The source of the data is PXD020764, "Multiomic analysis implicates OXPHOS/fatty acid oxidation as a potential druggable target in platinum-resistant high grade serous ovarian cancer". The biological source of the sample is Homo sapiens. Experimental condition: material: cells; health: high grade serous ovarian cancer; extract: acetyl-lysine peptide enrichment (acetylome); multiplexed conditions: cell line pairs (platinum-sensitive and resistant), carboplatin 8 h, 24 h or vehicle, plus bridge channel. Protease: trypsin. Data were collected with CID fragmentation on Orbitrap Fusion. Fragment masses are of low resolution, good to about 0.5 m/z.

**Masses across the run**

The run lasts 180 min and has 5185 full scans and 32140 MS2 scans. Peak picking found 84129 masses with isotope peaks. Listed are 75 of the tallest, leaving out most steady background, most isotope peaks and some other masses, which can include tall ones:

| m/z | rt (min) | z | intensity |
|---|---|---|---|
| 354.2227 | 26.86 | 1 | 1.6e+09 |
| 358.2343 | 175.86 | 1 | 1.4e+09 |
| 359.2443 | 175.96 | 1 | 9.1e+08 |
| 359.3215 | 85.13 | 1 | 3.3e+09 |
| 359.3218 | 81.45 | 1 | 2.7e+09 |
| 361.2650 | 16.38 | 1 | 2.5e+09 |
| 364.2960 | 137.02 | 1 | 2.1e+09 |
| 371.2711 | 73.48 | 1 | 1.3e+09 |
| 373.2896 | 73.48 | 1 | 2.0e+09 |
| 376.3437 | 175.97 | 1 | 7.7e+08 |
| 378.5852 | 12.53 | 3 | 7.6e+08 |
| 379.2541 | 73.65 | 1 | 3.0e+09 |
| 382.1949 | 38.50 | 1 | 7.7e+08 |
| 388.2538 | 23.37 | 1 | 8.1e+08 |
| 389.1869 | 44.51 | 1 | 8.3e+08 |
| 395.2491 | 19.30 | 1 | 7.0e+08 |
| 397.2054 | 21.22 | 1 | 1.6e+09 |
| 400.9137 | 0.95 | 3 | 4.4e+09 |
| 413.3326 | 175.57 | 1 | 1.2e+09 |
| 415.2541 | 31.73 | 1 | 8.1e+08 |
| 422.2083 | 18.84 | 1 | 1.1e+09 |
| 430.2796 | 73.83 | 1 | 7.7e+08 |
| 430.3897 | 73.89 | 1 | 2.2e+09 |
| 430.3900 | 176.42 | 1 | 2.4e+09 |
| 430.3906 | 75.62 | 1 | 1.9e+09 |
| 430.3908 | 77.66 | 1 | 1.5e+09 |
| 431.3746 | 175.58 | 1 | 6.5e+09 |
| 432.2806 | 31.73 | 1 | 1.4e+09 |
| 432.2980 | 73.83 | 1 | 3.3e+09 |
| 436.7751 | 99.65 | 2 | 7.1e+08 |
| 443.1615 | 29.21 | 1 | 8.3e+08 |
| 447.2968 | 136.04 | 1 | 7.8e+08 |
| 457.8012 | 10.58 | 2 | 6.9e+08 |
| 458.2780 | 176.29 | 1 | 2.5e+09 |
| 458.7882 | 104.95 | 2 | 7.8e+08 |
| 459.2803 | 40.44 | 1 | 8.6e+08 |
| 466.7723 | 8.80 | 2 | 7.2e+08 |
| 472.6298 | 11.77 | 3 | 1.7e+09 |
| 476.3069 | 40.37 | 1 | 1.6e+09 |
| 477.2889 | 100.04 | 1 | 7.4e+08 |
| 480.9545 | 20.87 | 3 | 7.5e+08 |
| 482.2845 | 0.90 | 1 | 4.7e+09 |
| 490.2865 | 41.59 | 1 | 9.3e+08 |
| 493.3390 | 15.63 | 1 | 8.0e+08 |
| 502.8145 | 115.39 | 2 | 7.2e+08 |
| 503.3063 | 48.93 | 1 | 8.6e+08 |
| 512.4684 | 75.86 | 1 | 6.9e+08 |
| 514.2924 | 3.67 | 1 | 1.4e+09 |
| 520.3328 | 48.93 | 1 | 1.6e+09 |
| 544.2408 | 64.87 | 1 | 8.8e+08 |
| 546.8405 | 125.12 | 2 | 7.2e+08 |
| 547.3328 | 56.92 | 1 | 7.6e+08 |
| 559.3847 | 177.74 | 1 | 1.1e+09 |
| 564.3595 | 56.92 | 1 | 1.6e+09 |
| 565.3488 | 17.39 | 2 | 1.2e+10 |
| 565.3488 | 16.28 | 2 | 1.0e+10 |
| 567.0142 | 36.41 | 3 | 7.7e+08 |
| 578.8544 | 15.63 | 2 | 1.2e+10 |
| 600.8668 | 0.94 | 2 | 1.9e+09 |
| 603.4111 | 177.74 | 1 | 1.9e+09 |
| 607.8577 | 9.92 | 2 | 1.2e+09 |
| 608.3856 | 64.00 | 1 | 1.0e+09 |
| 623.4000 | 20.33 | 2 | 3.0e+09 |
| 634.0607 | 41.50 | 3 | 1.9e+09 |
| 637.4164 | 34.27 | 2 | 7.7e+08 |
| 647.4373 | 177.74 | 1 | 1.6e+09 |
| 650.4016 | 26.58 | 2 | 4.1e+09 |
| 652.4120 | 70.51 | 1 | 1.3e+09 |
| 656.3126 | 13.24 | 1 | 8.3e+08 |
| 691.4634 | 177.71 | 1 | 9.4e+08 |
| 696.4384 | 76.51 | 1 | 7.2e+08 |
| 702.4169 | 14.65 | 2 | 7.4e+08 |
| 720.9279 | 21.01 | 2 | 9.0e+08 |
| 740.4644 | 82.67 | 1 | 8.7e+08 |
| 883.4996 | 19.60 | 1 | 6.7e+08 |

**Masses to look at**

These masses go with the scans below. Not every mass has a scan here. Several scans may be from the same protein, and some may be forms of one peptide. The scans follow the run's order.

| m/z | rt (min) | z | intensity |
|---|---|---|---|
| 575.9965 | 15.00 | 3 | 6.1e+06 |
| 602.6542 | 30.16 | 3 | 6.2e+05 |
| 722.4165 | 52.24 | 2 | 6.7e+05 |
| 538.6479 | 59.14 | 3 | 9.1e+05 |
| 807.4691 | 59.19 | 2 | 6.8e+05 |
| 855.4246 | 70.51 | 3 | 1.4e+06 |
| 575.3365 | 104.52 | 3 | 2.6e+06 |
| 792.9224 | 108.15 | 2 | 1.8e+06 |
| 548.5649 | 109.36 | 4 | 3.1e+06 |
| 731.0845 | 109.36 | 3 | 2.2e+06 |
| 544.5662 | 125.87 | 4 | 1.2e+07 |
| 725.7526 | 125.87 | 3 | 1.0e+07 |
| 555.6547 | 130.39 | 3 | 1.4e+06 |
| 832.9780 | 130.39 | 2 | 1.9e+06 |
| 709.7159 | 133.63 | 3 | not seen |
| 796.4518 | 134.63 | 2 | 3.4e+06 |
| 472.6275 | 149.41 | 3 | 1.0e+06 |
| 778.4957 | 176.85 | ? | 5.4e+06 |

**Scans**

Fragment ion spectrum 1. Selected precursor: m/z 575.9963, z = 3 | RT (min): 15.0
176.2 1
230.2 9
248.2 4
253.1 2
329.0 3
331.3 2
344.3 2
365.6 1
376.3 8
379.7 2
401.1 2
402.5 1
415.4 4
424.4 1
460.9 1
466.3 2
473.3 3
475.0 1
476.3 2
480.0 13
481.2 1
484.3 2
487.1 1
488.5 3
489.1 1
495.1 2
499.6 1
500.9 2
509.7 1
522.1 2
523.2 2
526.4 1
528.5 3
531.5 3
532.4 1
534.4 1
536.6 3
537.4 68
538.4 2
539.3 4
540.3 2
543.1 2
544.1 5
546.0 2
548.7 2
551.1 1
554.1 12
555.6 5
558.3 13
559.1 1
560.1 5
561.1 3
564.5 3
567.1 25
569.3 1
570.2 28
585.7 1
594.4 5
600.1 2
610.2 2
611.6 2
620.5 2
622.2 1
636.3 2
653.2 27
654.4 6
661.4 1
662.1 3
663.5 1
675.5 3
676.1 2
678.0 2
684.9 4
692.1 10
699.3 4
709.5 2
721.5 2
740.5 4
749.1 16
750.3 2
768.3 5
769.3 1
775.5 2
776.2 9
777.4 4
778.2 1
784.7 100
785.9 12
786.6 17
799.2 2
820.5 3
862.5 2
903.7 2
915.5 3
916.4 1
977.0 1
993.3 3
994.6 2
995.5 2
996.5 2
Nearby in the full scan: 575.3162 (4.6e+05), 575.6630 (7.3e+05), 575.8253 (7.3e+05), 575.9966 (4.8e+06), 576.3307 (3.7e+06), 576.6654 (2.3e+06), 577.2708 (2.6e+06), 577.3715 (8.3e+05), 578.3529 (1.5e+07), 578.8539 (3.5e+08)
Proposed peptide: [TMT6plex]-NGK[TMT6plex]AEDNYK[TMT6plex] (high)
Peak labels:
344.3	b1
376.3	y1
401.1	b2
415.4	b4 2+
480.0	b5 2+
537.4	b6 2+
539.3	y2
570.2	precursor-H2O 3+
594.4	b7 2+
653.2	y3
654.4	y3 isotope
692.1	y8 2+
740.5	b3-H2O
768.3	y4
769.3	y4 isotope

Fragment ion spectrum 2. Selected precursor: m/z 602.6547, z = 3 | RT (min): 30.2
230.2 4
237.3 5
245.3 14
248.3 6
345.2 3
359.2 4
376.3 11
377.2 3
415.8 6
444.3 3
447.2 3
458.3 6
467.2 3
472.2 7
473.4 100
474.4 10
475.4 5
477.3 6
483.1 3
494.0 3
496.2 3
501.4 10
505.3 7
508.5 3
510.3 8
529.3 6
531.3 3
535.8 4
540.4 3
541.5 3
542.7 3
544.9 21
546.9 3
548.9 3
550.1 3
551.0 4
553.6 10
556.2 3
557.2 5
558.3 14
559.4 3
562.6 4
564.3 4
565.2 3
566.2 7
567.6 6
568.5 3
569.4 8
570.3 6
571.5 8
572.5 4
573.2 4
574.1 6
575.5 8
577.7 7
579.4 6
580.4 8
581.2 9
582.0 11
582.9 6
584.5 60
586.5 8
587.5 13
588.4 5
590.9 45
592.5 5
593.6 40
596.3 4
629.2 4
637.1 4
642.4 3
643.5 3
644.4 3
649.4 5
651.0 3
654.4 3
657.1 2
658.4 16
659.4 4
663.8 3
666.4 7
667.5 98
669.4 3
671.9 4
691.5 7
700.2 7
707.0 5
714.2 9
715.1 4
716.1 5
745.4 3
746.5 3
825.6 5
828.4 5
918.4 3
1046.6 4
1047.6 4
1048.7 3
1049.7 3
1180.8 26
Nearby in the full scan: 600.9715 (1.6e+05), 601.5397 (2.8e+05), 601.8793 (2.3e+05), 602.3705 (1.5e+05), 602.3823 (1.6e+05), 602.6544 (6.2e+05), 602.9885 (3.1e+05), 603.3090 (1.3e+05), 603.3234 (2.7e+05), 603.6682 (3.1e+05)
Proposed peptide: [TMT6plex]-NGDIC[Carbamidomethyl]ETSGK[Acetyl]PK[TMT6plex] (fairly high)
From: Survival motor neuron protein (SMN1, Q16637)
Peak labels:
376.3	y1
377.2	y1 isotope
473.4	y2
474.4	y2 isotope
501.4	b7-H2O 2+
510.3	b7 2+
544.9	b8-H2O 2+
553.6	b8 2+
582.0	b9 2+
629.2	b4
643.5	y3
658.4	b10-H2O 2+
667.5	b10 2+
918.4	b6

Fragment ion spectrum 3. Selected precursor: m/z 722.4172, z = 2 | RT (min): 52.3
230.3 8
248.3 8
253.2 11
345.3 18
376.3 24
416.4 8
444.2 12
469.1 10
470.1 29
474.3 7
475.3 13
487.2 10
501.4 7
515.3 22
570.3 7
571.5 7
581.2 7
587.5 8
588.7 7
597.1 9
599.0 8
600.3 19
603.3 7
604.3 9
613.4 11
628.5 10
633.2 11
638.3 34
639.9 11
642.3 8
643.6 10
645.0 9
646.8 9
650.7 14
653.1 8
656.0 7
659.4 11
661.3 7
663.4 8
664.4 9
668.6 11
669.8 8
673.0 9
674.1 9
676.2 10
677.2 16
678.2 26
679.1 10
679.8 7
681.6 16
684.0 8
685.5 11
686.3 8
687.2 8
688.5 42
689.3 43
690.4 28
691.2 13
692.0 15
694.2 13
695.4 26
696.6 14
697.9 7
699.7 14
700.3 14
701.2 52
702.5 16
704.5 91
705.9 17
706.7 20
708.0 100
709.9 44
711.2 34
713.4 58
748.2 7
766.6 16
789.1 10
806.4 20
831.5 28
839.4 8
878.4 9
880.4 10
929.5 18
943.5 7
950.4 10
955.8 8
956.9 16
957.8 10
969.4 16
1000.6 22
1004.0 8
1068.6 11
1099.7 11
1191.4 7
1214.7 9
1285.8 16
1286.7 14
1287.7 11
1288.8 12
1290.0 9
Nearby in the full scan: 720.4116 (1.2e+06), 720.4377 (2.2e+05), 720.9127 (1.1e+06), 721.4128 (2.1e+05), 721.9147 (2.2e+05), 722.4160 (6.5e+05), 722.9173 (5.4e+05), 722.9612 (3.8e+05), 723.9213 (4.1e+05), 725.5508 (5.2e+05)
Proposed peptide: [TMT6plex]-DVAYQYVK[TMT6plex] (high)
From: Single-stranded DNA-binding protein, mitochondrial (SSBP1, Q04837)
Peak labels:
345.3	b1
376.3	y1
444.2	b2
475.3	y2
487.2	a3
515.3	b3
638.3	y3
661.3	b4-NH3
713.4	precursor-H2O 2+
766.6	y4
806.4	b5
929.5	y5
969.4	b6
1000.6	y6
1068.6	b7
1099.7	y7

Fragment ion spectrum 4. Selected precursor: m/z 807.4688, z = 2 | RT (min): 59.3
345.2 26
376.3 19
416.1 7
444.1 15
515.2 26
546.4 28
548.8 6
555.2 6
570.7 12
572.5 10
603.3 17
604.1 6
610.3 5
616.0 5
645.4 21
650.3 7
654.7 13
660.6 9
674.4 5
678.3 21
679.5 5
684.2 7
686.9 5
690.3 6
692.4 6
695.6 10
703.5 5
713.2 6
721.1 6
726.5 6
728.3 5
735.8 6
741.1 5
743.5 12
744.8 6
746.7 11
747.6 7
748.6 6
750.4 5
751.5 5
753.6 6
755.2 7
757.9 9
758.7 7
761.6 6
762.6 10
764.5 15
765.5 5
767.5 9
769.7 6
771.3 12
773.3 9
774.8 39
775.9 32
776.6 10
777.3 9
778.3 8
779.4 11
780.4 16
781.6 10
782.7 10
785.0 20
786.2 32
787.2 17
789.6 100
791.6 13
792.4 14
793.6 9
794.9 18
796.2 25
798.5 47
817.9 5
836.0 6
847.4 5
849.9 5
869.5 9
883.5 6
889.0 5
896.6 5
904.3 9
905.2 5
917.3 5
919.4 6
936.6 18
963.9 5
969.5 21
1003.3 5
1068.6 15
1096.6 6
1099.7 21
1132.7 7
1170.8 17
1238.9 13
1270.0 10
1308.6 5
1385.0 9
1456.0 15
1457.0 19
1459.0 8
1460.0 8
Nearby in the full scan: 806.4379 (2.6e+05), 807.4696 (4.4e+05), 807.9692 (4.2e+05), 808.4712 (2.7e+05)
Relative to scan 3, the neutral mass is about 170.10 Da heavier. The peaks in common include that scan's b1, b2, b3, b6, b7 and y1. Moved by the same mass: scan 3's y2 to 645.4 (y3 here), y4 to 936.6 (y5 here), y5 to 1099.7 (y6 here), y6 to 1170.8 (y7 here).
Proposed peptide: [TMT6plex]-DVAYQYVK[Acetyl]K[TMT6plex] (high)
From: Single-stranded DNA-binding protein, mitochondrial (SSBP1, Q04837)
Peak labels:
345.2	b1
376.3	y1
416.1	a2
444.1	b2
515.2	b3
546.4	y2
645.4	y3
650.3	a4
678.3	b4
679.5	b4 isotope
791.6	y4-NH3
798.5	precursor-H2O 2+
936.6	y5
969.5	b6
1068.6	b7
1099.7	y6
1170.8	y7

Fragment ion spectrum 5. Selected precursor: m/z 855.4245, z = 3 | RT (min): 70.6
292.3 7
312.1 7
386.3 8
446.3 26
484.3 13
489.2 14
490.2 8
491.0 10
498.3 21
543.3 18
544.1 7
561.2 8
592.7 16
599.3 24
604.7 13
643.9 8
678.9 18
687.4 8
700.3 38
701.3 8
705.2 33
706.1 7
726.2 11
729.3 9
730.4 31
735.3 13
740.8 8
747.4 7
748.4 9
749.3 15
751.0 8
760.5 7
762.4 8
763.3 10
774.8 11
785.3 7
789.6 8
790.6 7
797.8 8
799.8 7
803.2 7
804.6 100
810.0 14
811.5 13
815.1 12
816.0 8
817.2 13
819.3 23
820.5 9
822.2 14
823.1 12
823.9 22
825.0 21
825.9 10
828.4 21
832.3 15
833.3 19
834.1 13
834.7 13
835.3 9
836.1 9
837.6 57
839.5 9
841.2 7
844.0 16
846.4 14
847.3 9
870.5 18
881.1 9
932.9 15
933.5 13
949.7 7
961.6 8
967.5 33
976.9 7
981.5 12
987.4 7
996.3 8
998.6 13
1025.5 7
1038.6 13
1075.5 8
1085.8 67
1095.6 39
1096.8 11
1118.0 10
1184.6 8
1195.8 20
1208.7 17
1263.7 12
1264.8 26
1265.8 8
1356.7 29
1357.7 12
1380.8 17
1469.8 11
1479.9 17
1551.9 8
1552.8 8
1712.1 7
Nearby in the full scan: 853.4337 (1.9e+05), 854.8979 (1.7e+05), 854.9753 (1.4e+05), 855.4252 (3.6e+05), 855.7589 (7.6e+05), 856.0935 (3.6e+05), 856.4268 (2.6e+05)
Proposed peptide: [TMT6plex]-SGDSEVYQLGDVSQK[Acetyl]TTWHR (high)
From: Single-stranded DNA-binding protein, mitochondrial (SSBP1, Q04837)
Peak labels:
312.1	y2
489.2	b3
498.3	y3
543.3	y8 2+
599.3	y4
678.9	y11 2+
700.3	y5
701.3	y5 isotope
705.2	b5
706.1	b5 isotope
735.3	y12 2+
740.8	b12 2+
797.8	b19 3+
799.8	y13 2+
804.6	b6
870.5	y6
881.1	y14 2+
967.5	b7
981.5	y7-NH3
998.6	y7
1038.6	y17 2+
1085.8	y8
1095.6	b8
1184.6	y9
1195.8	b19 2+
1208.7	b9
1356.7	y11
1357.7	y11 isotope
1380.8	b11
1469.8	y12
1479.9	b12

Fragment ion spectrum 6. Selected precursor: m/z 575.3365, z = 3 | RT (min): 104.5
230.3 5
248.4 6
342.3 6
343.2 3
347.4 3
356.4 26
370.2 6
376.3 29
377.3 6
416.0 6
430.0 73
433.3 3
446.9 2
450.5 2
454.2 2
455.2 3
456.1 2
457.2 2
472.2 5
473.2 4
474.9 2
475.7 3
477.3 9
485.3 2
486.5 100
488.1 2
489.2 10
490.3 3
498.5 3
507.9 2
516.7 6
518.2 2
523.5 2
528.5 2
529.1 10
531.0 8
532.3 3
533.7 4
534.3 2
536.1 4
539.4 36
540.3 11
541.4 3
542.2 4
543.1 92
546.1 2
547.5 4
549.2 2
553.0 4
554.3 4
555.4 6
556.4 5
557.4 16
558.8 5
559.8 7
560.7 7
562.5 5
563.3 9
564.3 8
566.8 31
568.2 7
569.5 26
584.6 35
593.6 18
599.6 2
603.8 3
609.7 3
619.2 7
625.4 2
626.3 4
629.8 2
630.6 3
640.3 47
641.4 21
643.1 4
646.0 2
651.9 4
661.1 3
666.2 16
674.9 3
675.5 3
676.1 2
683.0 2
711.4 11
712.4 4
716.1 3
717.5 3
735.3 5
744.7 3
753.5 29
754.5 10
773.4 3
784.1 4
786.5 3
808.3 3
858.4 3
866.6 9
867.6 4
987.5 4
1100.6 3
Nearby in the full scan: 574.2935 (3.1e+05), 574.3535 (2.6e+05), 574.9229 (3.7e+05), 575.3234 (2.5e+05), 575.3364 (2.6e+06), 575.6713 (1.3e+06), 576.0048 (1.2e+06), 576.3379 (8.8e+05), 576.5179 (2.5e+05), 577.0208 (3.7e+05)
Proposed peptide: [TMT6plex]-AWSHFLLTYK[TMT6plex] (high)
From: Midasin (MDN1, Q9NU22)
Peak labels:
356.4	b4 2+
376.3	y1
430.0	b5 2+
477.3	b6-H2O 2+
486.5	b6 2+
539.4	y2
540.3	y2 isotope
543.1	b7 2+
566.8	y7-H2O 2+
569.5	precursor-H2O 3+
593.6	b8 2+
640.3	y3
641.4	y3 isotope
711.4	b4
753.5	y4
754.5	y4 isotope
858.4	b5
866.6	y5
867.6	y5 isotope

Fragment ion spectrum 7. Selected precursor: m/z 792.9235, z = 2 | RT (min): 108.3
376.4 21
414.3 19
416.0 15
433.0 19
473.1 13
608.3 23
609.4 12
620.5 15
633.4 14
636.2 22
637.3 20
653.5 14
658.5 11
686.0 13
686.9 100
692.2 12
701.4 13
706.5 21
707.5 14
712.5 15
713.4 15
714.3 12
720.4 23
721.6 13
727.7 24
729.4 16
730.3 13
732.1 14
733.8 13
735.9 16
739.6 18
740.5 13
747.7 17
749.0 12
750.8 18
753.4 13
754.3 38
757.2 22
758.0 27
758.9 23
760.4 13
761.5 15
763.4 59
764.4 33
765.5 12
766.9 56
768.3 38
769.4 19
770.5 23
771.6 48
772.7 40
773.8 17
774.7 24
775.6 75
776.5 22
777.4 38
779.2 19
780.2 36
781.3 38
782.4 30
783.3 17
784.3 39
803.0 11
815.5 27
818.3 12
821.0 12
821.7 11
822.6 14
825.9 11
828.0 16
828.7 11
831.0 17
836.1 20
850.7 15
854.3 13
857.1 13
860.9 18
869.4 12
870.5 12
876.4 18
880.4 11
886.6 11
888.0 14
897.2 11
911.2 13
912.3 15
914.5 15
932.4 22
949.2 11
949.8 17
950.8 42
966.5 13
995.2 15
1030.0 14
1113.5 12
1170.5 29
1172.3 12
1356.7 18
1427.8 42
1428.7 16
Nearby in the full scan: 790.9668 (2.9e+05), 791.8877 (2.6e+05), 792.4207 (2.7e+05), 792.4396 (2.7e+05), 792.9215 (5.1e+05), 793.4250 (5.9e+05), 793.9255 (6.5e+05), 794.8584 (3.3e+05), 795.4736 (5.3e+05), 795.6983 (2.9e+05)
Proposed peptide: [TMT6plex]-WGYWGSWGK[TMT6plex] (fairly high)
From: Protein FAM114A2 (FAM114A2, Q9NRY5)
Peak labels:
376.4	y1
473.1	b2
608.3	a3
636.2	b3
706.5	y4
763.4	y5
764.4	y5 isotope
784.3	precursor-H2O 2+
966.5	b6

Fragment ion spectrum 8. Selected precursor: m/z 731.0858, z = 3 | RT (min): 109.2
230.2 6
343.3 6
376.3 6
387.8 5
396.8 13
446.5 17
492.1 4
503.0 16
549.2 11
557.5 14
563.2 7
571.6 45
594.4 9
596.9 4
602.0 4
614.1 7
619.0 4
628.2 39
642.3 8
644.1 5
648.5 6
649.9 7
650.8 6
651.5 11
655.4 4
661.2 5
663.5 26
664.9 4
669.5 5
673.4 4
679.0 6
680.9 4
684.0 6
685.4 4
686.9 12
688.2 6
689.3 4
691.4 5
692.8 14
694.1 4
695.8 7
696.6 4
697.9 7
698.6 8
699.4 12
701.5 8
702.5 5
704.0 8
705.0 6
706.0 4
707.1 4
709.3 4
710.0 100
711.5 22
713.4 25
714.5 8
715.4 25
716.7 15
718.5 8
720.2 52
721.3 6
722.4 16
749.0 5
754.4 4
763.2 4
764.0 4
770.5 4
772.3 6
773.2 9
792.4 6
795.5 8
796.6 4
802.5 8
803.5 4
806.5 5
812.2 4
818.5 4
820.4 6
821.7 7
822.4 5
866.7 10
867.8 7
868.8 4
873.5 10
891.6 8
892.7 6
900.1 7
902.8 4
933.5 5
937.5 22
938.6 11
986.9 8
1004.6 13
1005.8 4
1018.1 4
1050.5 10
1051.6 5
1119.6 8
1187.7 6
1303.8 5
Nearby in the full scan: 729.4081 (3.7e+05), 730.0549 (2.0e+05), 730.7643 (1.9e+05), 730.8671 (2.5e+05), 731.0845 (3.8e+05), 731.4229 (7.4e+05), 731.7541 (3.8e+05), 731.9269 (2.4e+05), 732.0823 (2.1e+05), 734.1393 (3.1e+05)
Proposed peptide: [TMT6plex]-VQPTHVIHLAAM[Oxidation]VGGLFR (high)
From: GDP-L-fucose synthase (GFUS, Q13630)
Peak labels:
396.8	b5 2+ or y11 3+
446.5	b6 2+
503.0	b7 2+
549.2	y5
571.6	b8 2+
594.4	y11 2+
628.2	b9 2+
648.5	y6
655.4	b4
663.5	b10 2+
792.4	b5
795.5	y7
796.6	y7 isotope
866.7	y8
867.8	y8 isotope
873.5	b6-H2O
891.6	b6
892.7	b6 isotope
937.5	y9
938.6	y9 isotope
1004.6	b7
1005.8	b7 isotope
1050.5	y10
1051.6	y10 isotope
1187.7	y11

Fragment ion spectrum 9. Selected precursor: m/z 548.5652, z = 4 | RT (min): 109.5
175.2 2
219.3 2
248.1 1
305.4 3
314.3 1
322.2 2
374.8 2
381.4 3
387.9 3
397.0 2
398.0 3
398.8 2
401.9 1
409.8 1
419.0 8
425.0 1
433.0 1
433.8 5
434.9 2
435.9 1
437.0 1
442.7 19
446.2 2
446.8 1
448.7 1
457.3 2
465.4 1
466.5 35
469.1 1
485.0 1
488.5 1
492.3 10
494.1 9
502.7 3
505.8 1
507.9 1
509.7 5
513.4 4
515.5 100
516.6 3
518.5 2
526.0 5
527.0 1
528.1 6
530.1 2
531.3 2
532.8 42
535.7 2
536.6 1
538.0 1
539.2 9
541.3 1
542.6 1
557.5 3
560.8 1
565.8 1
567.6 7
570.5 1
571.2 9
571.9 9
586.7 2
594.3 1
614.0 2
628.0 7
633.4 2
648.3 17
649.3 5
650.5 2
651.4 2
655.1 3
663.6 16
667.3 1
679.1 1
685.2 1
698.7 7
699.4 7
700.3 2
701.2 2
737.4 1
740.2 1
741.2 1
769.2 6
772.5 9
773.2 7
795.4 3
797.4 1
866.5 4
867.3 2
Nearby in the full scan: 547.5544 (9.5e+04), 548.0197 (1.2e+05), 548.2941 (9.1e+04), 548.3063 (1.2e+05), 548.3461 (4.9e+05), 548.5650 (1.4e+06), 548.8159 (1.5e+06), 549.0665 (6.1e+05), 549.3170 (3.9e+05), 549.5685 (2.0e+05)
The same neutral mass as scan 8, at another charge and at about the same time. The peaks in common include scan 8's b8 2+, b9 2+, b10 2+, y6, y7 and y8.
Proposed peptide: [TMT6plex]-VQPTHVIHLAAM[Oxidation]VGGLFR (high)
From: GDP-L-fucose synthase (GFUS, Q13630)
Peak labels:
442.7	b10 3+
466.5	b11 3+
492.3	y4
515.5	b12 3+
526.0	y10 2+
531.3	y5-H2O
571.2	b8 2+
628.0	b9 2+
648.3	y6
649.3	y6 isotope
663.6	b10 2+
769.2	y14 2+
772.5	b12 2+
795.4	y7
866.5	y8
867.3	y8 isotope

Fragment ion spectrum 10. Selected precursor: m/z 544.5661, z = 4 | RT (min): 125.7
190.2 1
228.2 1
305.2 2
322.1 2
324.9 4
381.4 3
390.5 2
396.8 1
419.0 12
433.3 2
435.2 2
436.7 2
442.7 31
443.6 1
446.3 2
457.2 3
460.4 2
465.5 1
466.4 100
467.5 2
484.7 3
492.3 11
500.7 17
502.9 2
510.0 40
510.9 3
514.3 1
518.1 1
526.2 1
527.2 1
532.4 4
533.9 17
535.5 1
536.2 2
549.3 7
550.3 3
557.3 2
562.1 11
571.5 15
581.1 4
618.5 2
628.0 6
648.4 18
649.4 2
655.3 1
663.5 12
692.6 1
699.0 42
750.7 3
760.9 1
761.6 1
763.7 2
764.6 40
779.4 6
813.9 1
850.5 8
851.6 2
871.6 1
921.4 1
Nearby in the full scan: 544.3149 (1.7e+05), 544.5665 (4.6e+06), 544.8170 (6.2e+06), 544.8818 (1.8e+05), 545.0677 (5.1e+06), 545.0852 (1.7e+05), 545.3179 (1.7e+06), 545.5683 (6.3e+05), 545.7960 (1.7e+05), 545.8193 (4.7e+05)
Compared with scan 9, the neutral mass is about 16.00 Da lighter. The peaks in common include that scan's b8 2+, b9 2+, b10 2+, b10 3+, b11 3+, y4 and y6. Shifted by that mass, divided by the ion's charge: that scan's b12 2+ to 764.6, b12 3+ to 510.0, y7 to 779.4, y8 to 850.5.
Proposed peptide: [TMT6plex]-VQPTHVIHLAAMVGGLFR (high)
From: GDP-L-fucose synthase (GFUS, Q13630)
Peak labels:
322.1	y2
324.9	y6 2+
419.0	b9 3+
442.7	b10 3+
457.2	b2
466.4	b11 3+
492.3	y4
510.0	b12 3+
549.3	y5
550.3	y5 isotope
562.1	b14 3+
571.5	b8 2+
628.0	b9 2+
648.4	y6
649.4	y6 isotope
663.5	b10 2+
699.0	b11 2+
764.6	b12 2+
779.4	y7
850.5	y8
851.6	y8 isotope

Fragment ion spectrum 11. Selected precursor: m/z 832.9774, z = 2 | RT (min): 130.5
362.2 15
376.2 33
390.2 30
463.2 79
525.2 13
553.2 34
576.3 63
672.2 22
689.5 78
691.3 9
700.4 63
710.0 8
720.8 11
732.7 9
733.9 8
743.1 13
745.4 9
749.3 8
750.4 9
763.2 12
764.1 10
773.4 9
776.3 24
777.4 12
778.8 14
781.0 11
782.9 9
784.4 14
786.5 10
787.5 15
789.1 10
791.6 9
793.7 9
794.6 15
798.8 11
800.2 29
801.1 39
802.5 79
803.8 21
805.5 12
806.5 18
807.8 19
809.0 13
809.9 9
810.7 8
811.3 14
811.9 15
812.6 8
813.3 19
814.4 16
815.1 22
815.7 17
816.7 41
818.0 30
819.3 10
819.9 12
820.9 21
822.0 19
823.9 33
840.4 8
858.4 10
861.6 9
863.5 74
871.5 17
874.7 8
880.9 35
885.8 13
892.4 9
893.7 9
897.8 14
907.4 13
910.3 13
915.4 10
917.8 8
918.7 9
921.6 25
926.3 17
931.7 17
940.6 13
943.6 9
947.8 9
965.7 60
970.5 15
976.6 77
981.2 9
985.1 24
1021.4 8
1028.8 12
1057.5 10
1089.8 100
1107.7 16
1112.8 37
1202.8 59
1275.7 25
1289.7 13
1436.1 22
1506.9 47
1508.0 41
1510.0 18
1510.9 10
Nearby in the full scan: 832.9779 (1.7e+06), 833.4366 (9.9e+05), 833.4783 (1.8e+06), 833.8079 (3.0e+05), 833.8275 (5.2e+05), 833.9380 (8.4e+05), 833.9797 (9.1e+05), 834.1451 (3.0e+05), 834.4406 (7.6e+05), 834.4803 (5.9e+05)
Proposed peptide: [TMT6plex]-C[Carbamidomethyl]YFYLLISK[TMT6plex] (high)
From: BRCA2 and CDKN1A-interacting protein (BCCIP, Q9P287)
Peak labels:
362.2	a1
376.2	y1
390.2	b1
463.2	y2
525.2	a2
553.2	b2
576.3	y3
689.5	y4
700.4	b3
802.5	y5
823.9	precursor-H2O 2+
863.5	b4
965.7	y6
976.6	b5
1089.8	b6
1112.8	y7
1202.8	b7
1275.7	y8
1289.7	b8

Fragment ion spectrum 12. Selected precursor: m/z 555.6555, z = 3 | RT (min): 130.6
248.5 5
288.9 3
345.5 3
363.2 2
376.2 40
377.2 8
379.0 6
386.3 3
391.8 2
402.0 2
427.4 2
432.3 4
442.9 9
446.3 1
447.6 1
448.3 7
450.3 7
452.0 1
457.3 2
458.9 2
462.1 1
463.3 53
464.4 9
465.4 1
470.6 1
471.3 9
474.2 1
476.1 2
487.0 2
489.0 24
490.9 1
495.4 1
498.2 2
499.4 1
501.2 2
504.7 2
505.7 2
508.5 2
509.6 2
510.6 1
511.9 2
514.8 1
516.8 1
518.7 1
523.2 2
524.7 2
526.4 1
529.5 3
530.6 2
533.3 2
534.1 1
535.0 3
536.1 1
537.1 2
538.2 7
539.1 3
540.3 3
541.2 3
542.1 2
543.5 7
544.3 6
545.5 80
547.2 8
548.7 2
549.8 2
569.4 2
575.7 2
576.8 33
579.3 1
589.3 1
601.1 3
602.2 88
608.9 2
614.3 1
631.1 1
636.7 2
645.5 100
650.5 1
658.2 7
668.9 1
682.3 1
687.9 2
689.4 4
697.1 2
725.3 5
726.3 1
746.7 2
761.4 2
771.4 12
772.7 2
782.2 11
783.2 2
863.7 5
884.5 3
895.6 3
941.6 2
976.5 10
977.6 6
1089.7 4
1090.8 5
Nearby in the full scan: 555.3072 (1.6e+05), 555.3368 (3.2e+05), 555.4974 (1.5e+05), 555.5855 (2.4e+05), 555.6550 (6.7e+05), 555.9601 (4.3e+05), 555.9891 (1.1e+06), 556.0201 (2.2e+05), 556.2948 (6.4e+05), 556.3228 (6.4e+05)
The same neutral mass as scan 11, in a different charge state and at about the same time. The peaks in common include that scan's b5, b6, y1, y2 and y4.
Proposed peptide: [TMT6plex]-C[Carbamidomethyl]YFYLLISK[TMT6plex] (fairly high)
From: BRCA2 and CDKN1A-interacting protein (BCCIP, Q9P287)
Peak labels:
345.5	y4 2+
376.2	y1
377.2	y1 isotope
432.3	b4 2+
463.3	y2
464.4	y2 isotope
489.0	b5 2+
545.5	b6 2+
602.2	b7 2+
645.5	b8 2+
689.4	y4
976.5	b5
977.6	b5 isotope
1089.7	b6

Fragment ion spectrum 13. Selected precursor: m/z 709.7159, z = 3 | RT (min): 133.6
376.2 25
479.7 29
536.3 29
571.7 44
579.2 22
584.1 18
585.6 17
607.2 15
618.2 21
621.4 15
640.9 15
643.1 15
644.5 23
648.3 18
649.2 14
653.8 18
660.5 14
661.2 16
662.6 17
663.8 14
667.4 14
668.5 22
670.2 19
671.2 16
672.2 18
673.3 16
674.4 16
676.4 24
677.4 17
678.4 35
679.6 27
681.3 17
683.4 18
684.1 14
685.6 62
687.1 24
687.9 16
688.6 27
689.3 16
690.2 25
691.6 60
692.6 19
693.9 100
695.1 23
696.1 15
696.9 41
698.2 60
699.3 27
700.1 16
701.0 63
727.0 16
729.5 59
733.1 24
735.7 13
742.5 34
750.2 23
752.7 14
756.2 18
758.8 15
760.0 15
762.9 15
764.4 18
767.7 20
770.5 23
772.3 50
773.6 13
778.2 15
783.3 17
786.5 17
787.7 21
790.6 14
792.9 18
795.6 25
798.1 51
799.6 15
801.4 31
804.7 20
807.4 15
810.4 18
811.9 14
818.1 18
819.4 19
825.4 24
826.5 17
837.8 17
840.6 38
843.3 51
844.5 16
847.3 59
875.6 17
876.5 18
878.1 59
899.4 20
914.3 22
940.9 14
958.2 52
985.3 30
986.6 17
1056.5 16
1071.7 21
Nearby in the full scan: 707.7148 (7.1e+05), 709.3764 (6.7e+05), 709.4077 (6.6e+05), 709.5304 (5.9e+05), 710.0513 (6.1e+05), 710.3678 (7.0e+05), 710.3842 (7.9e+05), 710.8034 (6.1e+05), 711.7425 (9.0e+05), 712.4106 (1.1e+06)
Proposed peptide: [TMT6plex]-TSLIQWLAAATGNHC[Carbamidomethyl]VR (high)
From: Midasin (MDN1, Q9NU22)
Peak labels:
571.7	b8 2+
678.4	y12 2+
742.5	y13 2+
772.3	b5
843.3	y7
844.5	y7 isotope
847.3	b14 2+
914.3	y8
985.3	y9
1056.5	y10
1071.7	b7

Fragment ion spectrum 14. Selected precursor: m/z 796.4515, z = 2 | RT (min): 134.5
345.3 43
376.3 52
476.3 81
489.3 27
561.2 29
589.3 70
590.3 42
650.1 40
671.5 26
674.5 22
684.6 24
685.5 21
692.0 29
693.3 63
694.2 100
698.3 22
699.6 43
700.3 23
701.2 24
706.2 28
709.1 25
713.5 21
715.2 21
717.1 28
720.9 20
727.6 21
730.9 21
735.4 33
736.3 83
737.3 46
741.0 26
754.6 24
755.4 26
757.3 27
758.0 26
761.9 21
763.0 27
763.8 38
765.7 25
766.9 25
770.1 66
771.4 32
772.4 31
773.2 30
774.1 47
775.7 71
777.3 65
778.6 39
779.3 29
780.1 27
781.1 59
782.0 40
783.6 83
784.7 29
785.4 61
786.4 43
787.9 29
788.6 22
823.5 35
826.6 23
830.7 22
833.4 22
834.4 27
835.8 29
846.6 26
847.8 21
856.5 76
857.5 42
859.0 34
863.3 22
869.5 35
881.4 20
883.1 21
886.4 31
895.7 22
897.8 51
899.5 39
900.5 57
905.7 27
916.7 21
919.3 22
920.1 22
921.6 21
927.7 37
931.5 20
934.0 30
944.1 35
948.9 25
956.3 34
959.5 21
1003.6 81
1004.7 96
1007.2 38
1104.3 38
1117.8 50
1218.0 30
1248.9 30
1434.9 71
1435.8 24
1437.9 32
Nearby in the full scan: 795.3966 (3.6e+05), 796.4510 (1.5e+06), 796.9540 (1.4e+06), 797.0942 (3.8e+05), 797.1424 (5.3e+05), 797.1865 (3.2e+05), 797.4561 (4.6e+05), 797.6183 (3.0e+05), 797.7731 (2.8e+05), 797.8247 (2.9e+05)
Proposed peptide: [TMT6plex]-DMIFYGFLK[TMT6plex] (fairly high)
From: Cytochrome P450 4F11 (CYP4F11, Q9HBI6)
Peak labels:
345.3	b1
376.3	y1
476.3	b2
489.3	y2
589.3	b3
693.3	y4
856.5	y5
857.5	y5 isotope
881.4	b5-H2O
899.5	b5
1003.6	y6

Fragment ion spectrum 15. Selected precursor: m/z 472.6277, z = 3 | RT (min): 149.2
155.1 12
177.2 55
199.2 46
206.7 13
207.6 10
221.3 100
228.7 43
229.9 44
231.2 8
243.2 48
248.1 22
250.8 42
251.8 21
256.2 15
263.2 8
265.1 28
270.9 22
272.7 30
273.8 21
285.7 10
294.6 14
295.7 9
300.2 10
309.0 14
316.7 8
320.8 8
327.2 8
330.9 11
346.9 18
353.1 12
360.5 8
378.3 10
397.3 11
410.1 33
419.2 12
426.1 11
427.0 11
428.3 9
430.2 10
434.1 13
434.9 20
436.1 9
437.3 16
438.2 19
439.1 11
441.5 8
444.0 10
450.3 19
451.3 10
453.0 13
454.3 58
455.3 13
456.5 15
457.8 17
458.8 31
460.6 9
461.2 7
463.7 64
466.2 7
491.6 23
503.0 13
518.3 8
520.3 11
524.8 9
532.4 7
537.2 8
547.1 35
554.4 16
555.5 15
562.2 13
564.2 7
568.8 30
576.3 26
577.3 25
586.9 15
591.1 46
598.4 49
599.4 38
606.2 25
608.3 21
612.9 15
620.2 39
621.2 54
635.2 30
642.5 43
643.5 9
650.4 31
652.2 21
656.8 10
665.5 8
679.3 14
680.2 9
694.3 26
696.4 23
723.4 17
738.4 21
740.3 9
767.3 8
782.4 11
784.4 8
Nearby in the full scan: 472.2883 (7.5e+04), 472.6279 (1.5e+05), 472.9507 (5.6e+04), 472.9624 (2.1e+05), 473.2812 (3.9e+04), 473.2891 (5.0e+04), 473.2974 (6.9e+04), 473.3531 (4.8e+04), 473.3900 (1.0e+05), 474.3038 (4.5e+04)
Proposed peptide: [TMT6plex]-LEAVLLLMQR isolated at M+1 (low)
From: Midasin (MDN1, Q9NU22), if the peptide is right
Peak labels:
330.9	y5 2+
434.9	b6 2+
454.3	b2-H2O
455.3	b2-H2O isotope
491.6	b7 2+
547.1	y4
621.2	b9 2+
642.5	b4
643.5	b4 isotope

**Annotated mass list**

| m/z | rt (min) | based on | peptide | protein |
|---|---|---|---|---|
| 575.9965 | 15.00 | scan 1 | [TMT6plex]-NGK[TMT6plex]AEDNYK[TMT6plex] | - |
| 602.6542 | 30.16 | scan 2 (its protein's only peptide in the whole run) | [TMT6plex]-NGDIC[Carbamidomethyl]ETSGK[Acetyl]PK[TMT6plex] | SMN1 (rests on one peptide) |
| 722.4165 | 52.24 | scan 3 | [TMT6plex]-DVAYQYVK[TMT6plex] | SSBP1 |
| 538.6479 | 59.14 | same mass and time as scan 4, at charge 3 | [TMT6plex]-DVAYQYVK[Acetyl]K[TMT6plex] | SSBP1 |
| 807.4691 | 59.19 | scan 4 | [TMT6plex]-DVAYQYVK[Acetyl]K[TMT6plex] | SSBP1 |
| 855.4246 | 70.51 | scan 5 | [TMT6plex]-SGDSEVYQLGDVSQK[Acetyl]TTWHR | SSBP1 |
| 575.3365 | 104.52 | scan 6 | [TMT6plex]-AWSHFLLTYK[TMT6plex] | MDN1 |
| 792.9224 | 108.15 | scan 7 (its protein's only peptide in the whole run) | [TMT6plex]-WGYWGSWGK[TMT6plex] | FAM114A2 (rests on one peptide) |
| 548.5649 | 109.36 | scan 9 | [TMT6plex]-VQPTHVIHLAAM[Oxidation]VGGLFR | GFUS |
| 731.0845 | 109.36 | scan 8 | [TMT6plex]-VQPTHVIHLAAM[Oxidation]VGGLFR | GFUS |
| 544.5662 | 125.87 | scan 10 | [TMT6plex]-VQPTHVIHLAAMVGGLFR | GFUS |
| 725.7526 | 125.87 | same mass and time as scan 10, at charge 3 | [TMT6plex]-VQPTHVIHLAAMVGGLFR | GFUS |
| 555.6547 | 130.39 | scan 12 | [TMT6plex]-C[Carbamidomethyl]YFYLLISK[TMT6plex] | BCCIP |
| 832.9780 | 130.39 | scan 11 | [TMT6plex]-C[Carbamidomethyl]YFYLLISK[TMT6plex] | BCCIP |
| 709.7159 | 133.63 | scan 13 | [TMT6plex]-TSLIQWLAAATGNHC[Carbamidomethyl]VR | MDN1 |
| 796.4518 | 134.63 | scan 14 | [TMT6plex]-DMIFYGFLK[TMT6plex] | CYP4F11 |
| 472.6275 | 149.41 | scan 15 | [TMT6plex]-LEAVLLLMQR isolated at M+1 (only a guess) | MDN1, if the peptide is right |
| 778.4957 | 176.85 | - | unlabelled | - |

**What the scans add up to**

- Scans 3, 4 and 5: 3 peptides of Single-stranded DNA-binding protein, mitochondrial (SSBP1, Q04837). These scans cover residues 67-86 and 96-104 of its 148 residues.
- Scans 6 and 13: 2 peptides of Midasin (MDN1, Q9NU22). These scans cover residues 1091-1107 and 2146-2155 of its 5596 residues. Scan 15 may belong here too.